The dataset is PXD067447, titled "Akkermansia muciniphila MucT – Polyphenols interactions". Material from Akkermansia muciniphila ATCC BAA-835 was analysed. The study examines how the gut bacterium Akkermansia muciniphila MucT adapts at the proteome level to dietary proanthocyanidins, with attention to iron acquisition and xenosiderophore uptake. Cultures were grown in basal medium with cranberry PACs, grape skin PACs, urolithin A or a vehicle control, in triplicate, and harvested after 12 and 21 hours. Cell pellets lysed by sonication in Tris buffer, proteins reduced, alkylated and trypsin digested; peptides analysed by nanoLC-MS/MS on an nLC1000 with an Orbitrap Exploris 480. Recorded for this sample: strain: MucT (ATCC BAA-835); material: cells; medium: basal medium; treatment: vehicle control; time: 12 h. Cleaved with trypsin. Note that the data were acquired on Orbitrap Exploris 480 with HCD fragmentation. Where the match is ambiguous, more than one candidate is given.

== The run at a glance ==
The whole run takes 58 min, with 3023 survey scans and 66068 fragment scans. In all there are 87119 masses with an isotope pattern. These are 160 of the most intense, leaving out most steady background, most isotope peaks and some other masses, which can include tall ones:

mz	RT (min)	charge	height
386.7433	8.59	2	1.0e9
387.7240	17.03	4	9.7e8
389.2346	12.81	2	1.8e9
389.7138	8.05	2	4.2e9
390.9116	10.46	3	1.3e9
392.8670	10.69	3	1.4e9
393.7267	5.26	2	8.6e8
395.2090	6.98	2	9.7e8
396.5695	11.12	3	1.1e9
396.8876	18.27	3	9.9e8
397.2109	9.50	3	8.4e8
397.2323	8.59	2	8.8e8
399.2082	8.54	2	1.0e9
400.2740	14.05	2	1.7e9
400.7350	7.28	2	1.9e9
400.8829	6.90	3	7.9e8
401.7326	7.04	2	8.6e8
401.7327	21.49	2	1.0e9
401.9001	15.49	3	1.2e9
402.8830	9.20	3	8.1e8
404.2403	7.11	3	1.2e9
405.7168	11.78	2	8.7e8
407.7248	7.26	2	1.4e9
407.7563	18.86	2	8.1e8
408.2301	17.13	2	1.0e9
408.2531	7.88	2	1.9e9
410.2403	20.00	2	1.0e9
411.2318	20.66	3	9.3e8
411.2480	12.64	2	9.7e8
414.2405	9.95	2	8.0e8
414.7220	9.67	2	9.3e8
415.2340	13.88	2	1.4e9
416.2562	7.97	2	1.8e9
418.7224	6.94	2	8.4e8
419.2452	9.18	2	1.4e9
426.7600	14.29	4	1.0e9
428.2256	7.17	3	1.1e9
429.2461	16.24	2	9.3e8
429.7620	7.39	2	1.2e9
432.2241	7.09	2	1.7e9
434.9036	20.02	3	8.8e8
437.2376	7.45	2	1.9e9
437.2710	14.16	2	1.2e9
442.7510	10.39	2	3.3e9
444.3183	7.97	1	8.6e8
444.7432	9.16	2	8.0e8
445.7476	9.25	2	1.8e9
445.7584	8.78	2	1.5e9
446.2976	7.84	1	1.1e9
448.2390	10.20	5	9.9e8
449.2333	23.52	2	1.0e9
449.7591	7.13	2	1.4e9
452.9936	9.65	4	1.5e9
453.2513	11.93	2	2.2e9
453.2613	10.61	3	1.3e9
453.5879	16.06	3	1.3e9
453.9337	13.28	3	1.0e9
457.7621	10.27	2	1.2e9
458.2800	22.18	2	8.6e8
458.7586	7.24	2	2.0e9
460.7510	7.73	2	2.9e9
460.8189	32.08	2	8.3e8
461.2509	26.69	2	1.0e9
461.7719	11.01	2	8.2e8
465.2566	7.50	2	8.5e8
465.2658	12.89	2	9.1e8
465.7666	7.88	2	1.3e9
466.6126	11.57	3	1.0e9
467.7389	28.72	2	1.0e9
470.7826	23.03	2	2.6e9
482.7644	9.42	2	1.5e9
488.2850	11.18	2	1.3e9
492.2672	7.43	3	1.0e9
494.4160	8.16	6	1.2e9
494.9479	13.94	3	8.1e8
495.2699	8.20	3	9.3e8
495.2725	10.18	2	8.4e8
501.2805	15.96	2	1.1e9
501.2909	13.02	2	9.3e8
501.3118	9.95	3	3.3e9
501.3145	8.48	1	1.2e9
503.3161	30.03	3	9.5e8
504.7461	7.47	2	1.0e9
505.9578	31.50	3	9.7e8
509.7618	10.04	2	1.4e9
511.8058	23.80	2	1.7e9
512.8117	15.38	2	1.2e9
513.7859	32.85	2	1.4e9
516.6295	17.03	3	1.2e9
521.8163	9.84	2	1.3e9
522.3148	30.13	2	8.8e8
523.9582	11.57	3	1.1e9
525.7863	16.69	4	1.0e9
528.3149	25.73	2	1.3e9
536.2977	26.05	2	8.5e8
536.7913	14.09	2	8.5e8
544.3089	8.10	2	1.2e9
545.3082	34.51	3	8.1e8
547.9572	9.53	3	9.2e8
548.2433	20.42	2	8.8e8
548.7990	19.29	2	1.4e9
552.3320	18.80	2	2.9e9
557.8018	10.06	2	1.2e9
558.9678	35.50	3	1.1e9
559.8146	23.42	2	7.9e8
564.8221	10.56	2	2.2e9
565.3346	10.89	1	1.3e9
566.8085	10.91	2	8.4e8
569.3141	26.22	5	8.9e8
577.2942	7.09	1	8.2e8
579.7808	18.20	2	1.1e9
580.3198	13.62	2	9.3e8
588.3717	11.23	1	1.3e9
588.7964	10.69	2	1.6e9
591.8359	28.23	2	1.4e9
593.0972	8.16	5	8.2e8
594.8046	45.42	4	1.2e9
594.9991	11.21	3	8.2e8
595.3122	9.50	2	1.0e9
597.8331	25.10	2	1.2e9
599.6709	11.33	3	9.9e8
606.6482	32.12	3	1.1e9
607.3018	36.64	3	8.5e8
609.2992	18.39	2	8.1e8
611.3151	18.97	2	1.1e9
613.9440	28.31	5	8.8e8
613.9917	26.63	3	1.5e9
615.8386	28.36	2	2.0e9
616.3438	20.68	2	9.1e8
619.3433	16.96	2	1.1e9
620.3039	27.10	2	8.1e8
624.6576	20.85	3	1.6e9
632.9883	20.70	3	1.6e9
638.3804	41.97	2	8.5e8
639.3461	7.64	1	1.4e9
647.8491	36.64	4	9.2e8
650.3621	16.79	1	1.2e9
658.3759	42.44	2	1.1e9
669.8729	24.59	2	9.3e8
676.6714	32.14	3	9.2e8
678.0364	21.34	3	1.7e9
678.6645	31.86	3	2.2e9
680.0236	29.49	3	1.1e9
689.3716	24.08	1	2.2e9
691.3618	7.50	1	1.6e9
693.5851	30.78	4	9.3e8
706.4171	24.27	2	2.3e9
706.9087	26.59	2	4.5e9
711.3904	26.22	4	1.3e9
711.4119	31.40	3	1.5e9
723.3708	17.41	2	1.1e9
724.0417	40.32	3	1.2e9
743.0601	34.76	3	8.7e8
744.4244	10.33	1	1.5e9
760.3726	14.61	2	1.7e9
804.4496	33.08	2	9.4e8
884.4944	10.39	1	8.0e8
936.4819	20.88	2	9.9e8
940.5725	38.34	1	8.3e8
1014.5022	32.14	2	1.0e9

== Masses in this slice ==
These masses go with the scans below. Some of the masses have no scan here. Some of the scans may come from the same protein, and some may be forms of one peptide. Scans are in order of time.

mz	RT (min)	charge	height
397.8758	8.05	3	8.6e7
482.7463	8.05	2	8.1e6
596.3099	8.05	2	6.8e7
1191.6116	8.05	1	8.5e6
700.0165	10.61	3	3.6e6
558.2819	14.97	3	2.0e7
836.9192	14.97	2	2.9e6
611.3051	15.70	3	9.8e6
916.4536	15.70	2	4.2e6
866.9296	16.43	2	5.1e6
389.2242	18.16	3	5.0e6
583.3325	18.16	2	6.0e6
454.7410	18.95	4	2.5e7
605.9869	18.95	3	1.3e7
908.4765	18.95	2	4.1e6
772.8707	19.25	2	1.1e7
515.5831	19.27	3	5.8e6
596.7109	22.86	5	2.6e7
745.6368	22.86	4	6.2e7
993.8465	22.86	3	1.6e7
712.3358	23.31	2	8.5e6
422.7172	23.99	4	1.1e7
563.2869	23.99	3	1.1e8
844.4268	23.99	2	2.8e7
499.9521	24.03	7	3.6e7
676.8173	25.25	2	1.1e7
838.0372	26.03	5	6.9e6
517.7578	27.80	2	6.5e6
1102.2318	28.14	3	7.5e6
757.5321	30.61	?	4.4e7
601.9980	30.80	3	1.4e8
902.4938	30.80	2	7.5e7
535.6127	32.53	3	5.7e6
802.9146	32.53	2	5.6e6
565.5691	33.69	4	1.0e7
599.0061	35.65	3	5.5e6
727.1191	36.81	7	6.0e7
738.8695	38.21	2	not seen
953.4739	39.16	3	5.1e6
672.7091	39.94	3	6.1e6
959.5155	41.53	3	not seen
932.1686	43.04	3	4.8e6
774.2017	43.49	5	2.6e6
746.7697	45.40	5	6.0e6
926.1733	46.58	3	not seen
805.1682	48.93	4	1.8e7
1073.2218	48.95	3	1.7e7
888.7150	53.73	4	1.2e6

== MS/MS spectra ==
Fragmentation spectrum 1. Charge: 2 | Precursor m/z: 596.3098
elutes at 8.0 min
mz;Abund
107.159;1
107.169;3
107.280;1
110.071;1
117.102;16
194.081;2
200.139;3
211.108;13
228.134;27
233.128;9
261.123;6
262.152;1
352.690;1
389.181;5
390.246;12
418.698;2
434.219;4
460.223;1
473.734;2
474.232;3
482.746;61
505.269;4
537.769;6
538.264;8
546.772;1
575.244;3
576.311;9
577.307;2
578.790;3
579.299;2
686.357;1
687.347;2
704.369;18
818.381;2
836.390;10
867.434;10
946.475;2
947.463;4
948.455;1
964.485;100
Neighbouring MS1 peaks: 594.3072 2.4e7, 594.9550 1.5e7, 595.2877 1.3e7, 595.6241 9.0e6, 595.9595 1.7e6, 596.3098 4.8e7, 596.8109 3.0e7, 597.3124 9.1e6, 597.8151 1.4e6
Labelled peaks: 964.485 y8, 482.746 y8^2, 228.134 b2, 704.369 y6, 211.108 b2-NH3, 390.246 y3, 867.434 y7, 576.311 y5, 233.128 int(PY-CO), 538.264 y9-NH3^2, 537.769 y9-H2O^2, 261.123 int(PY), 389.181 int(QPY), 434.219 y7^2, 505.269 y4, 947.463 y8-NH3, 575.244 int(PYQAD), 474.232 y8-NH3^2, 200.139 a2, 687.347 b6, 946.475 y8-H2O, 473.734 y8-H2O^2, 546.772 y9^2, 686.357 y6-H2O, 352.690 y6^2, 460.223 int(PYQA)
Suggested sequence: VQPYQADSRK, almost certain
Protein: Peptidase M16 domain protein (Amuc_0576, B2UPD6)

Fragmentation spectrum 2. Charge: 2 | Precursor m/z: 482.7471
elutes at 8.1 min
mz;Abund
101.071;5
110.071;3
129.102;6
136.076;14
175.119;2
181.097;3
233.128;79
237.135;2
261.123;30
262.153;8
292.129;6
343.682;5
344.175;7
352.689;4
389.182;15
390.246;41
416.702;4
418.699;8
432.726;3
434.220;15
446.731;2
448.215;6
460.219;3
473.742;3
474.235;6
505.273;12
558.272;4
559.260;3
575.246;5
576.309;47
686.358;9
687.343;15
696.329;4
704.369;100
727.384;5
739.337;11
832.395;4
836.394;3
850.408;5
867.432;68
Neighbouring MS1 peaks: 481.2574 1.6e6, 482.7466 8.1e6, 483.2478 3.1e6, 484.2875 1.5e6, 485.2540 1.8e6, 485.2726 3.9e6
Relative to scan 1, the neutral mass is about 227.13 Da lighter. The two peak together, so the shorter may have broken off the longer in the ion source. Shared peaks include scan 1's y3, y4, y5, y6, y6^2, y7 and y7^2. Shifted by that mass: scan 1's b6 to 460.219 (b4 here).
Labelled peaks: 704.369 y6, 233.128 a2, 867.432 y7, 576.309 y5, 390.246 y3, 261.123 b2, 687.343 y6-NH3, 389.182 b3, 434.220 y7^2, 136.076 Imm-Y, 505.273 y4, 686.358 y6-H2O, 344.175 y6-NH3^2, 474.235 precursor-NH3^2, 129.102 y1-H2O, 292.129 int(YQ), 343.682 y6-H2O^2, 101.071 Imm-Q, 575.246 b5, 850.408 y7-NH3, 352.689 y6^2, 473.742 precursor-H2O^2, 460.219 b4
Suggested sequence: PYQADSRK, almost certain
Protein: Peptidase M16 domain protein (Amuc_0576, B2UPD6)

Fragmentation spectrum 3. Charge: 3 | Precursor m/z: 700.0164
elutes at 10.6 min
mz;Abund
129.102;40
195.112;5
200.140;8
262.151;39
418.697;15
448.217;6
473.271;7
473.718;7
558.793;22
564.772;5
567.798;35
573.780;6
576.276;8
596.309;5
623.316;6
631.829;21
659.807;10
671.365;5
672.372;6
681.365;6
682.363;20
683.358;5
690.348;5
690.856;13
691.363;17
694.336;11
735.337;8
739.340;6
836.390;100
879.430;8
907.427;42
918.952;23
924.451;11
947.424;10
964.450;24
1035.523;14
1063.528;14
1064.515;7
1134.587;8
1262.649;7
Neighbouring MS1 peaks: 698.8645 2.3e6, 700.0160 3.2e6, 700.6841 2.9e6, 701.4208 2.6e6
Labelled peaks: 836.390 b7, 907.427 b8, 262.151 y2, 567.798 b10^2, 964.450 y8, 918.952 b16^2, 558.793 b10-H2O^2, 631.829 b11^2, 682.363 y12^2, 418.697 b7^2, 1035.523 b9, 1063.528 y9, 694.336 precursor-NH3^3, 947.424 y8-NH3, 576.276 y5, 1134.587 b10, 879.430 a8, 735.337 b6, 200.140 int(AK), 1262.649 b11, 473.718 y8-H2O^2, 623.316 b11-NH3^2, 448.217 y4, 739.340 y6, 596.309 y10^2
Suggested sequence: AYRESQTAKVQPYQADSR, almost certain
Protein: Peptidase M16 domain protein (Amuc_0576, B2UPD6)

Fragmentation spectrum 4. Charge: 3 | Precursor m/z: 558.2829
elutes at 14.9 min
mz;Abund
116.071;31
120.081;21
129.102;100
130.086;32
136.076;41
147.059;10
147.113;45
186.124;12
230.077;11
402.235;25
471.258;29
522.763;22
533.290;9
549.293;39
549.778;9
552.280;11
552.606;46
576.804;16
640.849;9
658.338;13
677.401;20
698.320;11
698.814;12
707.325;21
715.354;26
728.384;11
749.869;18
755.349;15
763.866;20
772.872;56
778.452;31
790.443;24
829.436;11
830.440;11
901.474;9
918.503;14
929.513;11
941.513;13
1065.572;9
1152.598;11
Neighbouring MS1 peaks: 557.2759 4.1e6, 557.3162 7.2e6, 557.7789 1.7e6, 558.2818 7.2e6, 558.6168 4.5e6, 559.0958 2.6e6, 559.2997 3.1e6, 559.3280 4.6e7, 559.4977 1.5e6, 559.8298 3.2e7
Labelled peaks: 129.102 y1-H2O, 772.872 y13^2, 552.606 precursor-NH3^3, 147.113 y1, 136.076 Imm-Y, 130.086 y1-NH3, 715.354 y12^2, 790.443 y7, 707.325 b12^2, 120.081 Imm-F, 763.866 b13^2, 576.804 y10^2, 918.503 y8, 658.338 y11^2, 698.814 b12-NH3^2, 1152.598 y10, 698.320 b12-H2O^2, 230.077 int(DN), 552.280 precursor-H2O^3, 533.290 y9^2, 901.474 y8-NH3, 1065.572 y9
Suggested sequence: KDNYSFQTDRGTLK, almost certain
Protein: Peptidase M16 domain protein (Amuc_0576, B2UPD6)

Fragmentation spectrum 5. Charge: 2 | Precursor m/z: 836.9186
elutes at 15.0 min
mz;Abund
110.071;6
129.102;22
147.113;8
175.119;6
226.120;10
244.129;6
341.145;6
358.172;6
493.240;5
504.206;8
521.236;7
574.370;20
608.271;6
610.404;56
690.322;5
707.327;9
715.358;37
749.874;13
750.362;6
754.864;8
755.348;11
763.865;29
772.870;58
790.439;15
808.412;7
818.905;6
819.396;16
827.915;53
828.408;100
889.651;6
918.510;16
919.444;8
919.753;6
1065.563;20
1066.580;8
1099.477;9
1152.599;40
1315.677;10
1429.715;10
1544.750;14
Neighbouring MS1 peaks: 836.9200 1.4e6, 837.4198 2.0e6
The same neutral mass as scan 4, at another charge and at about the same time. Recurring here: scan 4's b13^2, y1, y7, y8, y9, y10, y12^2 and y13^2.
Labelled peaks: 828.408 precursor-NH3^2, 772.870 y13^2, 827.915 precursor-H2O^2, 1152.599 y10, 715.358 y12^2, 763.865 b13^2, 129.102 y1-H2O, 574.370 y5, 1065.563 y9, 918.510 y8, 790.439 y7, 1544.750 y13, 755.348 b6, 1429.715 y12, 1315.677 y11, 226.120 b2-H2O, 707.327 b12^2, 1099.477 b9, 754.864 b13-H2O^2, 147.113 y1, 504.206 b4-NH3, 521.236 b4, 244.129 b2, 341.145 b3-NH3, 608.271 b5, 358.172 b3, 493.240 a4
Suggested sequence: KDNYSFQTDRGTLK, almost certain
Protein: Peptidase M16 domain protein (Amuc_0576, B2UPD6)

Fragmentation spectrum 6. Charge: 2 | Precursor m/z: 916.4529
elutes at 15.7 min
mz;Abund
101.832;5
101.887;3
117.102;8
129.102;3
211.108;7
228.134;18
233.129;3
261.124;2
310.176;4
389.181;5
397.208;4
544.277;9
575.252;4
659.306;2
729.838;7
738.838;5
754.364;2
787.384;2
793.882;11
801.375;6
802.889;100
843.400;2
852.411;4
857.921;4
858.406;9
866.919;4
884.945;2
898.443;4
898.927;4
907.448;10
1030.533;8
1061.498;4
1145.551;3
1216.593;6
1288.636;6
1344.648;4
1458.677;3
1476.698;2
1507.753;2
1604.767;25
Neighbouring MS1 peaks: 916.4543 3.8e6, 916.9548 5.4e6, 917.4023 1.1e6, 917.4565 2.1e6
Compared with scan 1, the neutral mass is about 640.29 Da heavier. Shared peaks include scan 1's b2. Moved by the same mass, divided by the ion's charge: scan 1's y3 to 1030.533 (y8 here), y4 to 1145.551 (y9 here), y5 to 1216.593 (y10 here), y6 to 1344.648 (y11 here), y7^2 to 754.364 (y12^2 here).
Labelled peaks: 802.889 y13^2, 1604.767 y13, 228.134 b2, 793.882 y13-H2O^2, 907.448 precursor-H2O^2, 544.277 y4, 858.406 y14-NH3^2, 1030.533 y8, 211.108 b2-NH3, 1288.636 b11, 1216.593 y10, 389.181 int(QPY), 866.919 y14^2, 397.208 y3, 1344.648 y11, 310.176 y2, 857.921 y14-H2O^2, 1145.551 y9, 129.102 y1-H2O, 233.129 int(PY-CO), 659.306 y5, 261.124 int(PY), 754.364 y12^2, 843.400 b14^2
Suggested sequence: VQPYQADSRKDFSYK, almost certain
Protein: Peptidase M16 domain protein (Amuc_0576, B2UPD6)

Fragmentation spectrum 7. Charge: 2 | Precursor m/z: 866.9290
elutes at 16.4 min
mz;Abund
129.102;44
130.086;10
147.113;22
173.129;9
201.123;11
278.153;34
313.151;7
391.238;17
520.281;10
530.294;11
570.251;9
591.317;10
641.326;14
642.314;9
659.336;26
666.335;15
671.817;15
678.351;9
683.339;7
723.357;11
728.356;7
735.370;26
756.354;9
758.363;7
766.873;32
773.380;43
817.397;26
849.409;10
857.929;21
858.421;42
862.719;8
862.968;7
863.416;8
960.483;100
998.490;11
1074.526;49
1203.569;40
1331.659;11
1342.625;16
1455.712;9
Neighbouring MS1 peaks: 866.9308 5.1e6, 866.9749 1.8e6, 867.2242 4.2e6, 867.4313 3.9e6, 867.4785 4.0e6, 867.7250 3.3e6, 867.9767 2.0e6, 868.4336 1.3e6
Labelled peaks: 960.483 y9, 1074.526 y10, 129.102 y1-H2O, 773.380 b7, 858.421 precursor-NH3^2, 1203.569 y11, 278.153 y2, 766.873 y14^2, 817.397 y15^2, 735.370 y7, 659.336 b6, 147.113 y1, 857.929 precursor-H2O^2, 391.238 y3, 1342.625 b13, 666.335 y12^2, 671.817 b13^2, 641.326 b6-H2O, 723.357 y13^2, 201.123 b2, 1331.659 y12, 530.294 b5, 998.490 b9, 591.317 y5, 520.281 y4, 130.086 y1-NH3, 642.314 b6-NH3, 570.251 int(PQGSAE), 756.354 b7-NH3, 1455.712 b14, 678.351 y6, 173.129 a2, 758.363 y14-NH3^2, 728.356 b14^2
Suggested sequence: VTSNKENPQGSAEIMK, almost certain
Protein: Peptidase M16 domain protein (Amuc_0576, B2UPD6)

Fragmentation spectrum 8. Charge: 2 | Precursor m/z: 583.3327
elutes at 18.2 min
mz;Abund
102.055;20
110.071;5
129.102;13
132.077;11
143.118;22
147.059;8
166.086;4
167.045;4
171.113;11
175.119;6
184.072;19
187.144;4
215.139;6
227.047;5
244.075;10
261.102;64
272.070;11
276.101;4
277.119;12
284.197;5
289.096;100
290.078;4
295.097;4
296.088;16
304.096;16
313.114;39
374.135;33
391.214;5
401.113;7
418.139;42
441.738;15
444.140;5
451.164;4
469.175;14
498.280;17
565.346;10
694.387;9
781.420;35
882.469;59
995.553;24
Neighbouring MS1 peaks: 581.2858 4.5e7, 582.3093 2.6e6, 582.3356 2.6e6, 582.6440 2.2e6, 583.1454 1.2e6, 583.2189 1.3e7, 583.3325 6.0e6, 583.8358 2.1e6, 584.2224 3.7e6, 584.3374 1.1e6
Labelled peaks: 882.469 y7, 781.420 y6, 995.553 y8, 143.118 a2, 102.055 Imm-E, 498.280 y8^2, 441.738 y7^2, 171.113 b2, 565.346 y4, 694.387 y5, 175.119 y1, 284.197 b3, 391.214 y6^2
Suggested sequence: GIITSEYKVR, almost certain
Protein: Peptidase M16 domain protein (Amuc_0576, B2UPD6)

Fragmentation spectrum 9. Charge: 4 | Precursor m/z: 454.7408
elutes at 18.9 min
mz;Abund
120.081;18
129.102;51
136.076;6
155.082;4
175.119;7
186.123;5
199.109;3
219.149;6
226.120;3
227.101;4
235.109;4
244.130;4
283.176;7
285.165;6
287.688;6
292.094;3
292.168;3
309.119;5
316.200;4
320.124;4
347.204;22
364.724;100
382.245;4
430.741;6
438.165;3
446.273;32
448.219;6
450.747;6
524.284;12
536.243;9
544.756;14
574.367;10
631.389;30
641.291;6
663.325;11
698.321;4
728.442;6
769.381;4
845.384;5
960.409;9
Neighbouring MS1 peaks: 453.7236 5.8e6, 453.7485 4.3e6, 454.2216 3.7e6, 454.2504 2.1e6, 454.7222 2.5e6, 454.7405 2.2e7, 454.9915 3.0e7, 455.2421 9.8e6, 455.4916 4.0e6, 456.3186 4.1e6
Labelled peaks: 364.724 y7^2, 446.273 y4, 631.389 y6, 347.204 y3, 120.081 Imm-F, 544.756 b9^2, 524.284 y10^2, 574.367 y5, 536.243 b9-NH3^2, 175.119 y1, 283.176 int(PGK), 728.442 y7, 136.076 Imm-Y, 448.219 int(KFGD), 641.291 b5, 287.688 y5^2, 450.747 y9^2, 186.123 int(GK), 320.124 int(FGD), 155.082 int(PG), 382.245 int(PGKV), 769.381 b6, 316.200 y6^2, 227.101 b2-NH3, 235.109 int(FS), 244.130 b2, 292.168 int(YK), 226.120 b2-H2O
Suggested sequence: KDFSYKFGDPGKVTAR, almost certain
Protein: Peptidase M16 domain protein (Amuc_0576, B2UPD6)

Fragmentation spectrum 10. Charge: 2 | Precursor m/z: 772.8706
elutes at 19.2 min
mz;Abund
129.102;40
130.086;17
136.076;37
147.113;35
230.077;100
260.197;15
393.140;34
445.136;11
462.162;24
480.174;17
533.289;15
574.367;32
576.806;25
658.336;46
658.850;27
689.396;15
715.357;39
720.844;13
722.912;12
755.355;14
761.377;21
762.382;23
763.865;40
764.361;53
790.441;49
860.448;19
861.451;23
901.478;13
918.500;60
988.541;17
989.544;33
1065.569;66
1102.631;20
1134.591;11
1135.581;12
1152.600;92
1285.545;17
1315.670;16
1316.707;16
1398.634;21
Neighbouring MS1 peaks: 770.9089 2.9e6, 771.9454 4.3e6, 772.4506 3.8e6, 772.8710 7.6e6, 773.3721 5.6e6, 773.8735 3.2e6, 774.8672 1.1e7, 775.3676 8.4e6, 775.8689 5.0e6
Relative to scan 5, this peptide measures about 128.10 Da lighter. Shared peaks include scan 5's y1, y5, y7, y8, y9, y10, y11 and y12^2. Shifted by that mass: scan 5's b3 to 230.077 (b2 here), b4 to 393.140 (b3 here), b5 to 480.174 (b4 here).
Labelled peaks: 230.077 b2, 1152.600 y10, 1065.569 y9, 918.500 y8, 764.361 precursor-NH3^2, 790.441 y7, 658.336 y11^2, 763.865 precursor-H2O^2, 129.102 y1-H2O, 715.357 y12^2, 136.076 Imm-Y, 147.113 y1, 393.140 b3, 574.367 y5, 576.806 y10^2, 462.162 b4-H2O, 1398.634 b12, 1285.545 b11, 480.174 b4, 130.086 y1-NH3, 1315.670 y11, 260.197 y2, 689.396 y6, 533.289 y9^2, 901.478 y8-NH3, 1135.581 y10-NH3, 1134.591 y10-H2O
Suggested sequence: DNYSFQTDRGTLK, almost certain
Protein: Peptidase M16 domain protein (Amuc_0576, B2UPD6)

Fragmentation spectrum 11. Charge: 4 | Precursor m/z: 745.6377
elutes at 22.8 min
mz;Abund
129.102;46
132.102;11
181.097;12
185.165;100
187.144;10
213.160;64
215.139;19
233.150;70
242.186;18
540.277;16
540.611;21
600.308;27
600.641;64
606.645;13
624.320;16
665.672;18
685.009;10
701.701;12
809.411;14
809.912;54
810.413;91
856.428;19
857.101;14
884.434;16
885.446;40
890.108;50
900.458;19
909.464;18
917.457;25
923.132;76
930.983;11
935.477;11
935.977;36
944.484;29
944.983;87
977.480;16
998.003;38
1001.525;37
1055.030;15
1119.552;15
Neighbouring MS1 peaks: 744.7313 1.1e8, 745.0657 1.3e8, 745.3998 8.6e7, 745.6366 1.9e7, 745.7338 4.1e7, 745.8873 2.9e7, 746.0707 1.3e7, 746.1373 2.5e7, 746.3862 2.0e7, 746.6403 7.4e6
Labelled peaks: 185.165 a2, 923.132 y25^3, 213.160 b2, 890.108 y24^3, 129.102 y1-H2O, 885.446 y16^2, 998.003 y18^2, 856.428 y23^3, 665.672 y18^3, 1055.030 y19^2, 1119.552 y20^2
Suggested sequence: VIVTSNKENPQGSAEIMKAYRESQTAK, highly likely
Protein: Peptidase M16 domain protein (Amuc_0576, B2UPD6)

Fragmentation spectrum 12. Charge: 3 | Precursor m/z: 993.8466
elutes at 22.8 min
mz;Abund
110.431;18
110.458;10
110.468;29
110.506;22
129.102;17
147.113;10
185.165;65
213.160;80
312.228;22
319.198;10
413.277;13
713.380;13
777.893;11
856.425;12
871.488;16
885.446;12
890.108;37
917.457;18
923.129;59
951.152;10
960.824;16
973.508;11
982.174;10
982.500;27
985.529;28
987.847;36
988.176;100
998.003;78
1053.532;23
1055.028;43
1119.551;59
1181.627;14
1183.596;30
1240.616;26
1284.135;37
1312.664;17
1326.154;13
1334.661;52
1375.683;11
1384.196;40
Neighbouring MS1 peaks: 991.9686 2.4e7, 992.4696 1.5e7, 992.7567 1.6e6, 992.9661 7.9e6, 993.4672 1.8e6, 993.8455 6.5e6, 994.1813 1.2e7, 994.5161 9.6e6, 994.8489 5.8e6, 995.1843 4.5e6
The same neutral mass as scan 11, at another charge and at about the same time. Shared peaks include scan 11's b2, y16^2, y18^2, y19^2, y20^2, y24^3 and y25^3.
Labelled peaks: 988.176 precursor-NH3^3, 213.160 b2, 998.003 y18^2, 185.165 a2, 923.129 y25^3, 1119.551 y20^2, 1334.661 y24^2, 1055.028 y19^2, 1384.196 y25^2, 890.108 y24^3, 1284.135 y23^2, 987.847 precursor-H2O^3, 1183.596 y21^2, 985.529 b9, 982.500 y8, 1240.616 y22^2, 1053.532 y9, 312.228 b3, 129.102 y1-H2O, 1312.664 y11, 871.488 b8, 960.824 y26^3, 1181.627 y10, 1326.154 y24-NH3^2, 413.277 b4, 713.380 b14^2, 885.446 y16^2, 1375.683 y25-NH3^2, 777.893 b15^2, 147.113 y1, 319.198 y3
Suggested sequence: VIVTSNKENPQGSAEIMKAYRESQTAK, almost certain
Protein: Peptidase M16 domain protein (Amuc_0576, B2UPD6)

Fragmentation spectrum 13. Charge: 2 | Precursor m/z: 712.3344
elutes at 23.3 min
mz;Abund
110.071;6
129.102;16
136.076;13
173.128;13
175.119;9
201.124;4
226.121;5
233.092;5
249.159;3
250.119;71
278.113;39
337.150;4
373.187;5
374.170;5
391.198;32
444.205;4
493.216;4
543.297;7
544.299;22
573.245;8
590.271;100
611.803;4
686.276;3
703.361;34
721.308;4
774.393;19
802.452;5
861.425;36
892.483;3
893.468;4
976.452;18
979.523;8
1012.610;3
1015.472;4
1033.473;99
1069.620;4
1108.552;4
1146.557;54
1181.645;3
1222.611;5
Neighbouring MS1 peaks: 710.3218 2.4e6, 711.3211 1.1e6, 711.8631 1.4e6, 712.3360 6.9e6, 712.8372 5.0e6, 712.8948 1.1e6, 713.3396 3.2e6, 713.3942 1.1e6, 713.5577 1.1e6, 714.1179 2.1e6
Labelled peaks: 590.271 y5, 1033.473 y10, 250.119 a2, 1146.557 y11, 278.113 b2, 861.425 y8, 703.361 y6, 391.198 b3, 774.393 y7, 976.452 y9, 136.076 Imm-Y, 175.119 y1, 573.245 y5-NH3, 374.170 b3-NH3, 373.187 b3-H2O, 1015.472 y10-H2O, 493.216 y4
Suggested sequence: NYLGDSALPSGC[Propionamide]R, more likely than not
Protein: FAD linked oxidase domain protein (Amuc_1466, B2UL15), if the peptide is right

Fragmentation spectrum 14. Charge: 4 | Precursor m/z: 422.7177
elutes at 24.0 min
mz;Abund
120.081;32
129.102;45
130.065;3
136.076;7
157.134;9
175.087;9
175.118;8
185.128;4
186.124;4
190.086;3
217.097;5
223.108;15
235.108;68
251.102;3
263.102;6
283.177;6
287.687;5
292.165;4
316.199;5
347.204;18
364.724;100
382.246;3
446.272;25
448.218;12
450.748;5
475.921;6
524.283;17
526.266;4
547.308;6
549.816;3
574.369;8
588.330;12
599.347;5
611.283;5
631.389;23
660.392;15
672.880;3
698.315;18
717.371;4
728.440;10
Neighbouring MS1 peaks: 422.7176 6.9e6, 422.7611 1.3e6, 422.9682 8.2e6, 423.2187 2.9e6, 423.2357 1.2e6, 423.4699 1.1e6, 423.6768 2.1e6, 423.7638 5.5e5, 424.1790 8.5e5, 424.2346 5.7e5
Relative to scan 9, this peptide measures about 128.09 Da lighter. The peaks in common include scan 9's y5, y5^2, y6, y6^2, y7, y7^2, y9^2 and y10^2.
Labelled peaks: 364.724 y7^2, 235.108 a2, 120.081 Imm-F, 446.272 y4, 631.389 y6, 347.204 y3, 524.283 y10^2, 223.108 int(SY-CO), 448.218 int(KFGD), 588.330 y11^2, 728.440 y7, 574.369 y5, 175.118 y1, 136.076 Imm-Y, 283.177 int(PGK), 475.921 y13^3, 263.102 b2, 450.748 y9^2, 287.687 y5^2, 316.199 y6^2, 292.165 int(YK), 526.266 int(FSYK), 186.124 int(GK), 382.246 int(PGKV), 251.102 int(SY)
Suggested sequence: DFSYKFGDPGKVTAR, almost certain
Protein: Peptidase M16 domain protein (Amuc_0576, B2UPD6)

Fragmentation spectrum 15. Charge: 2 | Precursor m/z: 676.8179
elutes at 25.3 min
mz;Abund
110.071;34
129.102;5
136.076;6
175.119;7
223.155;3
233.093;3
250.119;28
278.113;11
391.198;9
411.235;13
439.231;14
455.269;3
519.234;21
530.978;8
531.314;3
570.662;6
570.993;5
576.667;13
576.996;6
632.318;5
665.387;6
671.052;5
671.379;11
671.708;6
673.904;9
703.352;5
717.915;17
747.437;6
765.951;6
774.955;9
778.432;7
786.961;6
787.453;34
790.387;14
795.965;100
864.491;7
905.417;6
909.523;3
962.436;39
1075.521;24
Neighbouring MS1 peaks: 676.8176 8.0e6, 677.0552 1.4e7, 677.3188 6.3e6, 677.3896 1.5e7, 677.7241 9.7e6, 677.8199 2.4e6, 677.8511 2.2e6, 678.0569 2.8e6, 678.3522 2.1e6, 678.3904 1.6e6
Labelled peaks: 962.436 y10, 250.119 a2, 519.234 y5, 790.387 y8, 278.113 b2, 391.198 b3, 175.119 y1, 136.076 Imm-Y, 905.417 y9, 632.318 y6, 703.352 y7
Suggested sequence: NYLGDSALPSGCR, almost certain
Protein: FAD linked oxidase domain protein (Amuc_1466, B2UL15)

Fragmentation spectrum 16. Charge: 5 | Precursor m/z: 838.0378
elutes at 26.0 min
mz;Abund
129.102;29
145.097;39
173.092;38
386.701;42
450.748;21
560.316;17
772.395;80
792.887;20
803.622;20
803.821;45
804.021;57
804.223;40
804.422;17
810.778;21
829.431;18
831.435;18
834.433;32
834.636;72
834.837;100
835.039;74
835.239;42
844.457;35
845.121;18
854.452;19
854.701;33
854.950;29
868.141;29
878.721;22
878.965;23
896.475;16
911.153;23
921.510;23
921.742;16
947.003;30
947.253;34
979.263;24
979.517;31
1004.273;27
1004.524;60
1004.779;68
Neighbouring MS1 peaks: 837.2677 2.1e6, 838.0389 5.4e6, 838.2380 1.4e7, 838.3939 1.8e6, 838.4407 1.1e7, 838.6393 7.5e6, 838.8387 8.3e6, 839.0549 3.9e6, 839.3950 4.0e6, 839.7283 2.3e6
Labelled peaks: 834.837 precursor-NH3^5 isotope, 772.395 y7, 835.039 precursor-NH3^5 2nd isotope, 834.636 precursor-NH3^5, 804.021 y36^5 2nd isotope, 803.821 y36^5 isotope, 386.701 y7^2, 835.239 precursor-NH3^5 3rd isotope, 804.223 y36^5 3rd isotope, 145.097 a2, 173.092 b2, 844.457 y23^3, 834.433 precursor-H2O^5, 868.141 y24^3, 911.153 y25^3, 450.748 y8^2, 810.778 y22^3, 792.887 b14^2, 803.622 y36^5, 560.316 y5
Suggested sequence: TATETTAHWITNKEATSTEASINIARPYVKKPDTVANR, about even
Protein: Peptidase M16 domain protein (Amuc_0576, B2UPD6), if the peptide is right

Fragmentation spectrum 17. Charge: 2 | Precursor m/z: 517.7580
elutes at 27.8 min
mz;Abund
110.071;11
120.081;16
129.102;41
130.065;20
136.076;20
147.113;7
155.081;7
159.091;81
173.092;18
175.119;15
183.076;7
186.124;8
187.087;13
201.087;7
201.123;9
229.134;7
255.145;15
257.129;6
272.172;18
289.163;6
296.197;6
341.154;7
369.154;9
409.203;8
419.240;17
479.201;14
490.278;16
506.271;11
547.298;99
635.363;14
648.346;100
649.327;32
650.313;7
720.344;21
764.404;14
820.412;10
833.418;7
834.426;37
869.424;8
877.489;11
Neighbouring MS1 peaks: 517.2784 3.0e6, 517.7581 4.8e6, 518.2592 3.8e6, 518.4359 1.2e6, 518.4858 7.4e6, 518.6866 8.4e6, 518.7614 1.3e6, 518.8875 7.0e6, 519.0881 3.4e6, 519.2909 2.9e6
Labelled peaks: 648.346 y6, 547.298 y5, 159.091 Imm-W, 834.426 y7, 272.172 y2, 173.092 a2, 419.240 y3, 120.081 Imm-F, 490.278 y4, 255.145 y2-NH3, 175.119 y1, 369.154 b3-H2O, 409.203 y7-NH3^2, 183.076 b2-H2O, 201.087 b2
Suggested sequence: EAWTGAFPR, almost certain
Protein: Peptidase M16 domain protein (Amuc_0576, B2UPD6)

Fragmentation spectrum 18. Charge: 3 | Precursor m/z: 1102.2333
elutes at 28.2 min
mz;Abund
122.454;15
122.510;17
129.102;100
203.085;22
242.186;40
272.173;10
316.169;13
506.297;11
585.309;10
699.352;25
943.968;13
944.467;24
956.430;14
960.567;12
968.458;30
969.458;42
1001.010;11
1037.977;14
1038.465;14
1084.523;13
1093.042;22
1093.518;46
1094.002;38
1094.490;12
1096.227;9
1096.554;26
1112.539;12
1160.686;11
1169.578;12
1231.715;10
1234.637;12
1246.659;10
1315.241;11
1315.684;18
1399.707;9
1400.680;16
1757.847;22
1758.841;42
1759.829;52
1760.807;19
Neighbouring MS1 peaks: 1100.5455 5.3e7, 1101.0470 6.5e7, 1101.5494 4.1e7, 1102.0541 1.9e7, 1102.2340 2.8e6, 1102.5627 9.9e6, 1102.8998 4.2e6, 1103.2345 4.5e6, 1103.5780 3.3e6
Labelled peaks: 129.102 y1-H2O, 1096.554 precursor-NH3^3, 960.567 y8, 1112.539 b10, 506.297 y4, 1160.686 y10, 1231.715 y11, 1246.659 y22^2, 1096.227 precursor-H2O^3
Suggested sequence: TATETTAHWITNKEATSTEASINIARPYVK, about even
Protein: Peptidase M16 domain protein (Amuc_0576, B2UPD6), if the peptide is right

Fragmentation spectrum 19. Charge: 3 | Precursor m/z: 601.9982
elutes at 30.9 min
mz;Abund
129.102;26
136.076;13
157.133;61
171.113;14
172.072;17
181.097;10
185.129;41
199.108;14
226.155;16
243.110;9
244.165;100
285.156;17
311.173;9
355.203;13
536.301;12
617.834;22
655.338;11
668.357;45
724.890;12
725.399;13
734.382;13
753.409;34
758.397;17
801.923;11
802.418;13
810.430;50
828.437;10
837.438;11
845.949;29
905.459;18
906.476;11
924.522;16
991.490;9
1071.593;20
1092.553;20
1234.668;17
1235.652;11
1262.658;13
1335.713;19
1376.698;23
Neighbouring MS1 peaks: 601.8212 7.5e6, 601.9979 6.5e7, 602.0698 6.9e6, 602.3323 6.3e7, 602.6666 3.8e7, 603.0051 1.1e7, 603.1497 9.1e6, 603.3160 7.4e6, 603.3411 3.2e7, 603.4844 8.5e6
Labelled peaks: 244.165 y2, 157.133 a2, 810.430 y14^2, 668.357 y11^2, 185.129 b2, 753.409 y13^2, 845.949 y15^2, 129.102 y1-H2O, 617.834 y10^2, 1071.593 y9, 1335.713 y11, 172.072 int(NG), 285.156 int(NGL), 1234.668 y10, 924.522 y8, 226.155 y2-H2O, 171.113 int(GL), 802.418 y14-NH3^2 isotope, 136.076 Imm-Y, 536.301 y9^2, 801.923 y14-NH3^2, 837.438 y15-NH3^2, 655.338 y6, 243.110 int(ANG)
Suggested sequence: LANGLTYFIRPNAEPK, almost certain
Protein: Peptidase M16 domain protein (Amuc_0576, B2UPD6)

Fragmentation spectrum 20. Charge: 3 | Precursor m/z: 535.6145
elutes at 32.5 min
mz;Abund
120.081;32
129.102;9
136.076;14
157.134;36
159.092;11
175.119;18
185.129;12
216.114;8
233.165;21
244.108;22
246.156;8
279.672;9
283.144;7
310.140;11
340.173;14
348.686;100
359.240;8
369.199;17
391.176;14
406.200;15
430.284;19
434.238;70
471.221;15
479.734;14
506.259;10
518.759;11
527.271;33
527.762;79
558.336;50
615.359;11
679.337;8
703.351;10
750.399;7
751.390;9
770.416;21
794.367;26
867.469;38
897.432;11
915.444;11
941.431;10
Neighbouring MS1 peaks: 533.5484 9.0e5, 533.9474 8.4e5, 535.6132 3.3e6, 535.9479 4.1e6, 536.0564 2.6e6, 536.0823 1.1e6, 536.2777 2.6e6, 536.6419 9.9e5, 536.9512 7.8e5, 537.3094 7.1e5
Labelled peaks: 434.238 y8^2, 558.336 y5, 867.469 y8, 157.134 a2, 120.081 Imm-F, 770.416 y7, 136.076 Imm-Y, 391.176 int(GWF), 185.129 b2, 310.140 int(PPD), 159.092 Imm-W, 279.672 y5^2, 129.102 y1-H2O
Suggested sequence: ALGWFYPPDPASRK, highly likely
Protein: FAD linked oxidase domain protein (Amuc_1466, B2UL15)

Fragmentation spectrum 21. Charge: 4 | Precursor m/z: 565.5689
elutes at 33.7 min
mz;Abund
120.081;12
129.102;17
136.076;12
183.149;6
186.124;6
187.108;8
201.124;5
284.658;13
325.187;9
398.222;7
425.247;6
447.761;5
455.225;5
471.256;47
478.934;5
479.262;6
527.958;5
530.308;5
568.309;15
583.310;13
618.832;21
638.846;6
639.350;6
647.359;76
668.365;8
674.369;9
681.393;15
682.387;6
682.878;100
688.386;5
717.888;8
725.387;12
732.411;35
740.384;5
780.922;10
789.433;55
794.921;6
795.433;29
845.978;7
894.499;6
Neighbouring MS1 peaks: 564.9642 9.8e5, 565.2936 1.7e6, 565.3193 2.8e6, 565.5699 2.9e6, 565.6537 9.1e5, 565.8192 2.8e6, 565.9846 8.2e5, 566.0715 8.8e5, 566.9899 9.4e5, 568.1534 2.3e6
Labelled peaks: 682.878 y11^2, 647.359 y10^2, 471.256 b4, 732.411 y12^2, 129.102 y1-H2O, 681.393 b6, 568.309 b5, 284.658 b5^2, 136.076 Imm-Y, 780.922 y13-H2O^2, 674.369 y11-NH3^2, 639.350 y10-NH3^2 isotope, 638.846 y10-NH3^2, 530.308 y8^2
Suggested sequence: NKDIPLDVAYAMLNRRLEK, highly likely
Protein: Peptidase M16 domain protein (Amuc_0576, B2UPD6) (or a close relative)

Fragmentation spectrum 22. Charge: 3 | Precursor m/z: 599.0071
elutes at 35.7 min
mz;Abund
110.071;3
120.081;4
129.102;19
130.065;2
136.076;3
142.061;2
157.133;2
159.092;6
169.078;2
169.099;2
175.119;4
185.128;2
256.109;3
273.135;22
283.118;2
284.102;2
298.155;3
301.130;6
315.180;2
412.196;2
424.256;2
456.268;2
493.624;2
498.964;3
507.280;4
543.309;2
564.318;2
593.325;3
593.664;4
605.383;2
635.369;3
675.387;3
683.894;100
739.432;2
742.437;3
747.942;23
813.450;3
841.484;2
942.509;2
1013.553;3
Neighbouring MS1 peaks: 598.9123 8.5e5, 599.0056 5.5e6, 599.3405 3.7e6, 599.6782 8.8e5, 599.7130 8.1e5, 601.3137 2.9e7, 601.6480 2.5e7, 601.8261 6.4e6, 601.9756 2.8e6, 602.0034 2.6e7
Labelled peaks: 683.894 y12^2, 747.942 y13^2, 273.135 a2, 301.130 b2, 159.092 Imm-W, 175.119 y1, 593.664 precursor-NH3^3 isotope, 635.369 y11^2, 498.964 y13^3, 593.325 precursor-NH3^3, 675.387 y12-NH3^2, 284.102 b2-NH3, 157.133 int(AL-CO), 412.196 b3-NH3, 739.432 y13-NH3^2, 315.180 int(WK), 185.128 int(AL), 283.118 b2-H2O, 456.268 y12^3, 543.309 y9^2, 424.256 int(PALAA)
Suggested sequence: NWKPALAAIEQELRR, highly likely
Protein: Peptidase M16 domain protein (Amuc_0576, B2UPD6)

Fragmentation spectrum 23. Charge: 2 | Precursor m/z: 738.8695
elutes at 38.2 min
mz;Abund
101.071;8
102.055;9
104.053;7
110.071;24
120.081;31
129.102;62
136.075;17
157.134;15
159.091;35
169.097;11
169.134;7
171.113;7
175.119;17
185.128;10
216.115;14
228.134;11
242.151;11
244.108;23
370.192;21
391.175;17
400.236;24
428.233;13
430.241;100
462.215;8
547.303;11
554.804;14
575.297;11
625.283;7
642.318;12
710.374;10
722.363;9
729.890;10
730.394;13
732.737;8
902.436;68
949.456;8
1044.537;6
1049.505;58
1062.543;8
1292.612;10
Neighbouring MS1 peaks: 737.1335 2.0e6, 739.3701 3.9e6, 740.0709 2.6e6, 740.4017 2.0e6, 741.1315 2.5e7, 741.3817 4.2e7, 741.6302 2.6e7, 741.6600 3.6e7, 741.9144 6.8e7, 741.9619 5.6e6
Against scan 20, the neutral mass is about 128.10 Da lighter. The peaks in common include scan 20's b2. Moved by the same mass, divided by the ion's charge: scan 20's y5 to 430.241 (y4 here), y7 to 642.318 (y6 here), y8^2 to 370.192 (y7^2 here).
Labelled peaks: 430.241 y4, 902.436 y8, 1049.505 y9, 159.091 Imm-W, 120.081 Imm-F, 400.236 a4, 244.108 int(GW), 370.192 y7^2, 175.119 y1, 391.175 int(GWF), 136.075 Imm-Y, 157.134 a2, 216.115 int(GW-CO), 428.233 b4, 642.318 y6, 575.297 b5, 547.303 a5, 169.097 int(PA), 242.151 b3, 185.128 b2, 1292.612 y11, 171.113 int(LG)
Suggested sequence: ALGWFYPPDPASR, almost certain
Protein: FAD linked oxidase domain protein (Amuc_1466, B2UL15)

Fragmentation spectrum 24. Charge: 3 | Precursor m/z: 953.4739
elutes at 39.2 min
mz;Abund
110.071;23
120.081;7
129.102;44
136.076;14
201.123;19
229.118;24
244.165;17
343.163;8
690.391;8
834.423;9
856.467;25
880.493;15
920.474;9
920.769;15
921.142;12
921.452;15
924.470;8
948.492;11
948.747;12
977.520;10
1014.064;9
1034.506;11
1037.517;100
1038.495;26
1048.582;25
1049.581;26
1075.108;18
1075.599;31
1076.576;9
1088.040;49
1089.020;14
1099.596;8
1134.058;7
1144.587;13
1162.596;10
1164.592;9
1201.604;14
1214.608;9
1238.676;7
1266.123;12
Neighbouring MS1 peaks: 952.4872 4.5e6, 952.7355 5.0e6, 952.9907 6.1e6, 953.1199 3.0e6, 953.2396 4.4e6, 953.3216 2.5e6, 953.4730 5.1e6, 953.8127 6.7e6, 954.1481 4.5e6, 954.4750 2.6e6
Labelled peaks: 1037.517 y18^2, 1088.040 y19^2, 229.118 b2, 201.123 a2, 1201.604 y21^2, 1144.587 y20^2, 1266.123 y22^2, 1034.506 y9, 1162.596 y10, 834.423 y7, 343.163 int(VEN), 924.470 y16^2, 120.081 Imm-F
Suggested sequence: EVVENLTPEQC[Propionamide]QAALKEAWTGAFPR, less likely
Protein: Peptidase M16 domain protein (Amuc_0576, B2UPD6), if the peptide is right

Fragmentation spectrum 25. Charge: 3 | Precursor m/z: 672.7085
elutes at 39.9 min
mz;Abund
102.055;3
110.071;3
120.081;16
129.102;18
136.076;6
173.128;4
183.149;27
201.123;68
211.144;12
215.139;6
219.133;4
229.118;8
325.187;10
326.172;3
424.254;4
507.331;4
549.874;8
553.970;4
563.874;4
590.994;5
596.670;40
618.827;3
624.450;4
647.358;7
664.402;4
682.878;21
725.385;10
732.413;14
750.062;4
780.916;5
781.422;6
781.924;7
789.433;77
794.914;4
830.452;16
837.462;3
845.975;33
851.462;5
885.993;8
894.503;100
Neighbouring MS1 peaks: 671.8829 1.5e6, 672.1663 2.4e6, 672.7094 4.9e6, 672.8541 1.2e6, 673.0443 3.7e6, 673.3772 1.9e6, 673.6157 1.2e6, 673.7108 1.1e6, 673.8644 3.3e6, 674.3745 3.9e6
Labelled peaks: 894.503 y15^2, 789.433 y13^2, 201.123 a2, 596.670 y15^3, 845.975 y14^2, 183.149 int(IP-CO), 682.878 y11^2, 129.102 y1-H2O, 732.413 y12^2, 211.144 int(IP), 325.187 int(PLN), 885.993 y15-NH3^2, 229.118 b2, 781.924 y13-NH3^2 2nd isotope, 647.358 y10^2, 781.422 y13-NH3^2 isotope, 136.076 Imm-Y, 780.916 y13-NH3^2, 424.254 int(PLNV), 102.055 Imm-E, 837.462 y14-NH3^2, 326.172 b3
Suggested sequence: DIPLNVAYAMLNRRLEK, highly likely
Protein: Peptidase M16 domain protein (Amuc_0576, B2UPD6)

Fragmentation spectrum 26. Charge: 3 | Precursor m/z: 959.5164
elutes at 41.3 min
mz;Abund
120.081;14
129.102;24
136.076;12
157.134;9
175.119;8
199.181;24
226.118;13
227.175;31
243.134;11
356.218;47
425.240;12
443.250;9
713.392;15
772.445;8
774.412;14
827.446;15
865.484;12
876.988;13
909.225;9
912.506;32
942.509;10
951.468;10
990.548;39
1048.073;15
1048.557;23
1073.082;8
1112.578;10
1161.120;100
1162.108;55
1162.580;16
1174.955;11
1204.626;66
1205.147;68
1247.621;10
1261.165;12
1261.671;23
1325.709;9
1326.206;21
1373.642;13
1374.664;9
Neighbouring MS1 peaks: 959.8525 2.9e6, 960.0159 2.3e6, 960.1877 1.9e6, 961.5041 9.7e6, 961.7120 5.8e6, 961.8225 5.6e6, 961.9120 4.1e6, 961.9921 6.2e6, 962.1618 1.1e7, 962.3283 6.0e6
Labelled peaks: 1161.120 y22^2, 1204.626 y23^2, 356.218 b3, 990.548 y19^2, 912.506 y17^2, 227.175 b2, 199.181 a2, 1261.671 y24^2 isotope, 1326.206 y25^2 isotope, 827.446 y15^2, 1048.073 y20^2, 713.392 y13^2, 876.988 y16^2, 425.240 int(VVEP), 1261.165 y24^2, 243.134 int(LE), 1112.578 y21^2, 1325.709 y25^2, 443.250 int(LEIS), 175.119 y1, 772.445 y6
Suggested sequence: ILEISPEDGVAVVEPGVITADLQREAR, almost certain
Protein: FAD linked oxidase domain protein (Amuc_1466, B2UL15)

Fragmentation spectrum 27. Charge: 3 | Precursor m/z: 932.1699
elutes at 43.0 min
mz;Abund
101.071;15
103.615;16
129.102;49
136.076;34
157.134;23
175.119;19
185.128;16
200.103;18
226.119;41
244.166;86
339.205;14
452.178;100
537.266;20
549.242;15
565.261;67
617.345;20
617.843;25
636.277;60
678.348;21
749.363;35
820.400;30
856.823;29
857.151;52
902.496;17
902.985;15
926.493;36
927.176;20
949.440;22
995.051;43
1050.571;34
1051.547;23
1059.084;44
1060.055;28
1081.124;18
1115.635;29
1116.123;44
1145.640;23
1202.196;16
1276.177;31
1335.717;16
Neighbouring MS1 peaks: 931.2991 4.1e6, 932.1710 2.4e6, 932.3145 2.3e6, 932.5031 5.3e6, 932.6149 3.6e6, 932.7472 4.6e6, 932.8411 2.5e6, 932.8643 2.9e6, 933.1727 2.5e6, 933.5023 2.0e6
Against scan 19, the neutral mass is about 990.52 Da heavier. Recurring here: scan 19's y2, y10^2 and y11.
Labelled peaks: 452.178 b4, 244.166 y2, 565.261 b5, 857.151 y23^3 isotope, 129.102 y1-H2O, 1059.084 y19^2, 995.051 y18^2, 226.119 int(PQ), 926.493 precursor-NH3^3, 1050.571 y19-NH3^2, 136.076 Imm-Y, 1276.177 b23^2, 1115.635 y20^2, 856.823 y23^3, 617.843 y10^2, 157.134 int(LA-CO), 678.348 b6, 537.266 a5, 902.496 y16^2, 1335.717 y11, 185.128 int(LA), 101.071 Imm-Q, 339.205 int(PQL)
Suggested sequence: [Gln->pyro-Glu]-QDPQLIQGKLANGLTYFIRPNAEPK, highly likely
Protein: Peptidase M16 domain protein (Amuc_0576, B2UPD6)

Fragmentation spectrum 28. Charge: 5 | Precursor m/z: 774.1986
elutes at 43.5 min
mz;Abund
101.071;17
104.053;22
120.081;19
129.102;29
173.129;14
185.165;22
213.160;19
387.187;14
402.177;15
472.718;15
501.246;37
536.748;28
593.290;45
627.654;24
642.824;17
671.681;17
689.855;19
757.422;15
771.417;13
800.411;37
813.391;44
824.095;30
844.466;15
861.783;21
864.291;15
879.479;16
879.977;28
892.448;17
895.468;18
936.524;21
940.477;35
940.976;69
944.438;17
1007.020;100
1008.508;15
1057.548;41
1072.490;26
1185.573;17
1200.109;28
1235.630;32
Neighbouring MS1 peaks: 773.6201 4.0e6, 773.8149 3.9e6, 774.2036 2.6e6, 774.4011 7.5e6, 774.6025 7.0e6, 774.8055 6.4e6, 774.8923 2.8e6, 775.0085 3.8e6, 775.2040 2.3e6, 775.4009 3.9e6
Labelled peaks: 1007.020 y17^2, 593.290 b10^2, 813.391 b7, 1057.548 y18^2, 800.411 y21^3, 501.246 b4, 1235.630 y22^2, 824.095 y22^3, 129.102 y1-H2O, 536.748 b9^2, 1200.109 y21^2, 1072.490 b9, 185.165 int(LV-CO), 104.053 Imm-M, 861.783 y23^3, 120.081 Imm-F, 213.160 int(LV), 101.071 Imm-Q, 671.681 y17^3, 1185.573 b10, 642.824 b11^2, 944.438 b8, 402.177 b3, 472.718 b8^2, 387.187 int(GDIT)
Suggested sequence: THYVPSQMQLVIAGDITPEQGKAWVEKYFGSMKK, highly likely
Protein: Peptidase M16 domain protein (Amuc_0576, B2UPD6)

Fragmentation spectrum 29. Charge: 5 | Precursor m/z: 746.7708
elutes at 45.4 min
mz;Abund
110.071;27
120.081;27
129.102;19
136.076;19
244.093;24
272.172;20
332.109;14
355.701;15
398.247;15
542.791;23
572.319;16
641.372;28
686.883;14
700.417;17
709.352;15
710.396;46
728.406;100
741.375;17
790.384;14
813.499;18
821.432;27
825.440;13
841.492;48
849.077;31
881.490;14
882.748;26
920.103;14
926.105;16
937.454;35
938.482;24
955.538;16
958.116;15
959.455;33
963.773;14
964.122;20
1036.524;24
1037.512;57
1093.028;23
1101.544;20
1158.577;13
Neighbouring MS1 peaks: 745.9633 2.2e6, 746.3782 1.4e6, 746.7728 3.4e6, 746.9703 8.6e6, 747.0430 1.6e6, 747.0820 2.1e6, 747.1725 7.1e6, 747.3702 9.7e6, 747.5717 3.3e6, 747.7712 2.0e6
Labelled peaks: 728.406 b7, 1037.512 y18^2, 841.492 b8, 710.396 b7-H2O, 937.454 y8, 959.455 y16^2, 849.077 y22^3, 641.372 b6, 120.081 Imm-F, 110.071 Imm-H, 882.748 y23^3, 244.093 int(NE), 1036.524 y9, 1093.028 y19-NH3^2, 542.791 b10^2, 1101.544 y19^2, 129.102 y1-H2O, 813.499 a8, 955.538 b9, 355.701 b7-H2O^2, 332.109 int(TDD), 790.384 y7, 963.773 y25^3
Suggested sequence: LRVNTGSLNETDDIQGVSHFLEHMVFNGSTHFK, highly likely
Protein: Peptidase M16 domain protein (Amuc_0576, B2UPD6)

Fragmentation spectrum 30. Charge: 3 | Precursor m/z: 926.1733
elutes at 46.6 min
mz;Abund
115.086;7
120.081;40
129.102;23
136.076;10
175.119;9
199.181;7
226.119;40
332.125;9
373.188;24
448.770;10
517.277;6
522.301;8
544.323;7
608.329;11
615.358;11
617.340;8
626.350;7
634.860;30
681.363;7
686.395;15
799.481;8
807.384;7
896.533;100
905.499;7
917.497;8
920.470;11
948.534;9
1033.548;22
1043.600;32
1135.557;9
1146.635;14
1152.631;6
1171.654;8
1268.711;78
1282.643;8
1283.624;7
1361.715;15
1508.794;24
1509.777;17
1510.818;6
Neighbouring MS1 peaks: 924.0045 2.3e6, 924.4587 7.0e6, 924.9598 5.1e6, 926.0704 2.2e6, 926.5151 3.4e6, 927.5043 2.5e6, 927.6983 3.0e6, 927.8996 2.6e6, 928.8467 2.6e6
Labelled peaks: 896.533 y9, 1268.711 y12, 120.081 Imm-F, 226.119 int(PQ), 1043.600 y10, 634.860 y12^2, 1508.794 b15, 373.188 int(FPQ), 1033.548 b10, 1361.715 b14, 686.395 y7, 1146.635 b11, 608.329 b12-H2O^2, 615.358 y6, 448.770 y9^2, 175.119 y1, 522.301 y10^2, 1171.654 y11, 799.481 y8, 617.340 b12^2, 681.363 b14^2, 544.323 y5, 626.350 y12-NH3^2, 199.181 a2, 517.277 b10^2
Suggested sequence: LIPHPEAFGALSAGFPQFPLAAAAVQR, almost certain
Protein: FAD linked oxidase domain protein (Amuc_1466, B2UL15)

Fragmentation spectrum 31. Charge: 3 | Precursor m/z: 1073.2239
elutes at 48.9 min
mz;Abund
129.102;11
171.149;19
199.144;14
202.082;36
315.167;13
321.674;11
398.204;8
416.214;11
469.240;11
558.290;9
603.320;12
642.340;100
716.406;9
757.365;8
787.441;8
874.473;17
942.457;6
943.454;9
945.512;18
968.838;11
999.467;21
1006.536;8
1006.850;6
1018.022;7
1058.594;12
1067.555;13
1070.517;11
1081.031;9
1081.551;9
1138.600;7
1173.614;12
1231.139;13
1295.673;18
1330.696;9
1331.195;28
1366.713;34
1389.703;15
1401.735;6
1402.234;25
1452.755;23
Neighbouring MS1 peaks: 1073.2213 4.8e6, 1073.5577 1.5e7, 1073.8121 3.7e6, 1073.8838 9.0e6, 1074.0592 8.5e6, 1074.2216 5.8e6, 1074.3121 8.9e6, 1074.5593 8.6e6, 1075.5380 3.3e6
Labelled peaks: 202.082 b2, 1331.195 y26^2 isotope, 945.512 y10, 874.473 y9, 1389.703 y14, 315.167 b3, 1067.555 precursor-NH3^3, 1058.594 y11, 1173.614 y12, 603.320 y6, 416.214 b4, 469.240 b5-H2O, 558.290 b6, 1330.696 y26^2, 1081.551 y21^2, 943.454 b10, 716.406 y7, 787.441 y8, 398.204 b4-H2O, 1401.735 y28^2
Suggested sequence: SNITAAAENAIKSWATAKSEDLASAIAQSAAR, highly likely
Protein: Peptidase M16 domain protein (Amuc_0576, B2UPD6)

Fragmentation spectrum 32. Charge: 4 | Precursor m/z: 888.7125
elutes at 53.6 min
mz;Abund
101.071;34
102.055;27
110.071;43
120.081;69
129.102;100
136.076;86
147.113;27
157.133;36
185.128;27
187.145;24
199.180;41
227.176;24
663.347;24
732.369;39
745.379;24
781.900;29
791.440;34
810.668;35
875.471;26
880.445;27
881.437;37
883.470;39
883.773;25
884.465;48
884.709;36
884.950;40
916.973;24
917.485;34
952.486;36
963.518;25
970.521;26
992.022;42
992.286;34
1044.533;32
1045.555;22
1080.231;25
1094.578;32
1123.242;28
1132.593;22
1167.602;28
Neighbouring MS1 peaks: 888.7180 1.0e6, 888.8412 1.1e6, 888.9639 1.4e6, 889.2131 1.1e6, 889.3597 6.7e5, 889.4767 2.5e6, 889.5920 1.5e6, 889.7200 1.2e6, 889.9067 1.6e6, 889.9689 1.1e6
Labelled peaks: 129.102 y1-H2O, 120.081 Imm-F, 884.465 precursor-NH3^4, 157.133 a2, 884.709 precursor-NH3^4 isotope, 791.440 y7, 1123.242 y31^3, 1167.602 b22^2, 147.113 y1, 185.128 b2, 102.055 Imm-E, 1080.231 y30^3, 663.347 y6
Suggested sequence: AIEFGFNKEELAEARSNITAAAENAIKSWATAK, about even
Protein: Peptidase M16 domain protein (Amuc_0576, B2UPD6), if the peptide is right

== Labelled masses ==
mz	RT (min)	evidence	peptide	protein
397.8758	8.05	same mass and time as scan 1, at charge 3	VQPYQADSRK	Peptidase M16 domain protein (B2UPD6)
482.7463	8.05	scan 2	PYQADSRK	Peptidase M16 domain protein (B2UPD6)
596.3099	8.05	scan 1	VQPYQADSRK	Peptidase M16 domain protein (B2UPD6)
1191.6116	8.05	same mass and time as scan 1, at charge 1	VQPYQADSRK	Peptidase M16 domain protein (B2UPD6)
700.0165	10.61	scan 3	AYRESQTAKVQPYQADSR	Peptidase M16 domain protein (B2UPD6)
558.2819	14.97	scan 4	KDNYSFQTDRGTLK	Peptidase M16 domain protein (B2UPD6)
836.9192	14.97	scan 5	KDNYSFQTDRGTLK	Peptidase M16 domain protein (B2UPD6)
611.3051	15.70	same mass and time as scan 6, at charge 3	VQPYQADSRKDFSYK	Peptidase M16 domain protein (B2UPD6)
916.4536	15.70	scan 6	VQPYQADSRKDFSYK	Peptidase M16 domain protein (B2UPD6)
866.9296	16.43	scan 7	VTSNKENPQGSAEIMK	Peptidase M16 domain protein (B2UPD6)
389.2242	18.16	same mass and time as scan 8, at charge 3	GIITSEYKVR	Peptidase M16 domain protein (B2UPD6)
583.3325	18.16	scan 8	GIITSEYKVR	Peptidase M16 domain protein (B2UPD6)
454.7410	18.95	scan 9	KDFSYKFGDPGKVTAR	Peptidase M16 domain protein (B2UPD6)
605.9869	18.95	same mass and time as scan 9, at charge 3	KDFSYKFGDPGKVTAR	Peptidase M16 domain protein (B2UPD6)
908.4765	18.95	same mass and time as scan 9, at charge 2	KDFSYKFGDPGKVTAR	Peptidase M16 domain protein (B2UPD6)
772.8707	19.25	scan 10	DNYSFQTDRGTLK	Peptidase M16 domain protein (B2UPD6)
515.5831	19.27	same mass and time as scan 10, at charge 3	DNYSFQTDRGTLK	Peptidase M16 domain protein (B2UPD6)
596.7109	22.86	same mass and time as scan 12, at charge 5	VIVTSNKENPQGSAEIMKAYRESQTAK	Peptidase M16 domain protein (B2UPD6)
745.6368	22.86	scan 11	VIVTSNKENPQGSAEIMKAYRESQTAK	Peptidase M16 domain protein (B2UPD6)
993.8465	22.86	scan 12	VIVTSNKENPQGSAEIMKAYRESQTAK	Peptidase M16 domain protein (B2UPD6)
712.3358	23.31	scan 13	NYLGDSALPSGC[Propionamide]R (uncertain)	FAD linked oxidase domain protein (B2UL15), if the peptide is right
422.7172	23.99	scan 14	DFSYKFGDPGKVTAR	Peptidase M16 domain protein (B2UPD6)
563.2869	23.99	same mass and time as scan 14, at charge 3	DFSYKFGDPGKVTAR	Peptidase M16 domain protein (B2UPD6)
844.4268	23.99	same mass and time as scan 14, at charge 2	DFSYKFGDPGKVTAR	Peptidase M16 domain protein (B2UPD6)
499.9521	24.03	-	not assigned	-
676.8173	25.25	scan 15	NYLGDSALPSGCR	FAD linked oxidase domain protein (B2UL15)
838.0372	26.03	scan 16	TATETTAHWITNKEATSTEASINIARPYVKKPDTVANR (uncertain)	Peptidase M16 domain protein (B2UPD6), if the peptide is right
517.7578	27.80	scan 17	EAWTGAFPR	Peptidase M16 domain protein (B2UPD6)
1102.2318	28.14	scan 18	TATETTAHWITNKEATSTEASINIARPYVK (uncertain)	Peptidase M16 domain protein (B2UPD6), if the peptide is right
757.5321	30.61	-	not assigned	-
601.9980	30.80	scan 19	LANGLTYFIRPNAEPK	Peptidase M16 domain protein (B2UPD6)
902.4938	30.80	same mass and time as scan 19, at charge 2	LANGLTYFIRPNAEPK	Peptidase M16 domain protein (B2UPD6)
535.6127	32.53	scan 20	ALGWFYPPDPASRK	FAD linked oxidase domain protein (B2UL15)
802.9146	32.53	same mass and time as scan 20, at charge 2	ALGWFYPPDPASRK	FAD linked oxidase domain protein (B2UL15)
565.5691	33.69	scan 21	NKDIPLDVAYAMLNRRLEK	Peptidase M16 domain protein (B2UPD6) (or a close relative)
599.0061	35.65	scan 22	NWKPALAAIEQELRR	Peptidase M16 domain protein (B2UPD6)
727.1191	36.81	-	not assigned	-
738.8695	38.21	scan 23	ALGWFYPPDPASR	FAD linked oxidase domain protein (B2UL15)
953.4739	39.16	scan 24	EVVENLTPEQC[Propionamide]QAALKEAWTGAFPR (only a guess)	Peptidase M16 domain protein (B2UPD6), if the peptide is right
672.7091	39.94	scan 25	DIPLNVAYAMLNRRLEK	Peptidase M16 domain protein (B2UPD6)
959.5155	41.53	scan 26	ILEISPEDGVAVVEPGVITADLQREAR	FAD linked oxidase domain protein (B2UL15)
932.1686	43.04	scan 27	[Gln->pyro-Glu]-QDPQLIQGKLANGLTYFIRPNAEPK	Peptidase M16 domain protein (B2UPD6)
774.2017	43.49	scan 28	THYVPSQMQLVIAGDITPEQGKAWVEKYFGSMKK	Peptidase M16 domain protein (B2UPD6)
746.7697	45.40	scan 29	LRVNTGSLNETDDIQGVSHFLEHMVFNGSTHFK	Peptidase M16 domain protein (B2UPD6)
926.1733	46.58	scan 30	LIPHPEAFGALSAGFPQFPLAAAAVQR	FAD linked oxidase domain protein (B2UL15)
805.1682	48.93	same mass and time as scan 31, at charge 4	SNITAAAENAIKSWATAKSEDLASAIAQSAAR	Peptidase M16 domain protein (B2UPD6)
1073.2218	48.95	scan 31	SNITAAAENAIKSWATAKSEDLASAIAQSAAR	Peptidase M16 domain protein (B2UPD6)
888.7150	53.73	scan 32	AIEFGFNKEELAEARSNITAAAENAIKSWATAK (uncertain)	Peptidase M16 domain protein (B2UPD6), if the peptide is right

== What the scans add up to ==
- Scans 1, 2, 3, 4, 5, 6, 7, 8, 9, 10, 11, 12, 14, 17, 19, 21, 22, 25, 27, 28, 29 and 31: 20 peptides of Peptidase M16 domain protein (Amuc_0576, B2UPD6). These scans cover residues 10-34, 41-73, 141-150, 197-243, 282-300, 336-350, 366-397 and 429-489 of its 1442 residues. 1 of the peptides could also come from a close relative. Scans 16, 18, 24 and 32 may belong here too.
- Scans 15, 20, 23, 26 and 30: 5 peptides of FAD linked oxidase domain protein (Amuc_1466, B2UL15). These scans cover residues 93-133, 209-235 and 259-271 of its 458 residues. Scan 13 may belong here too.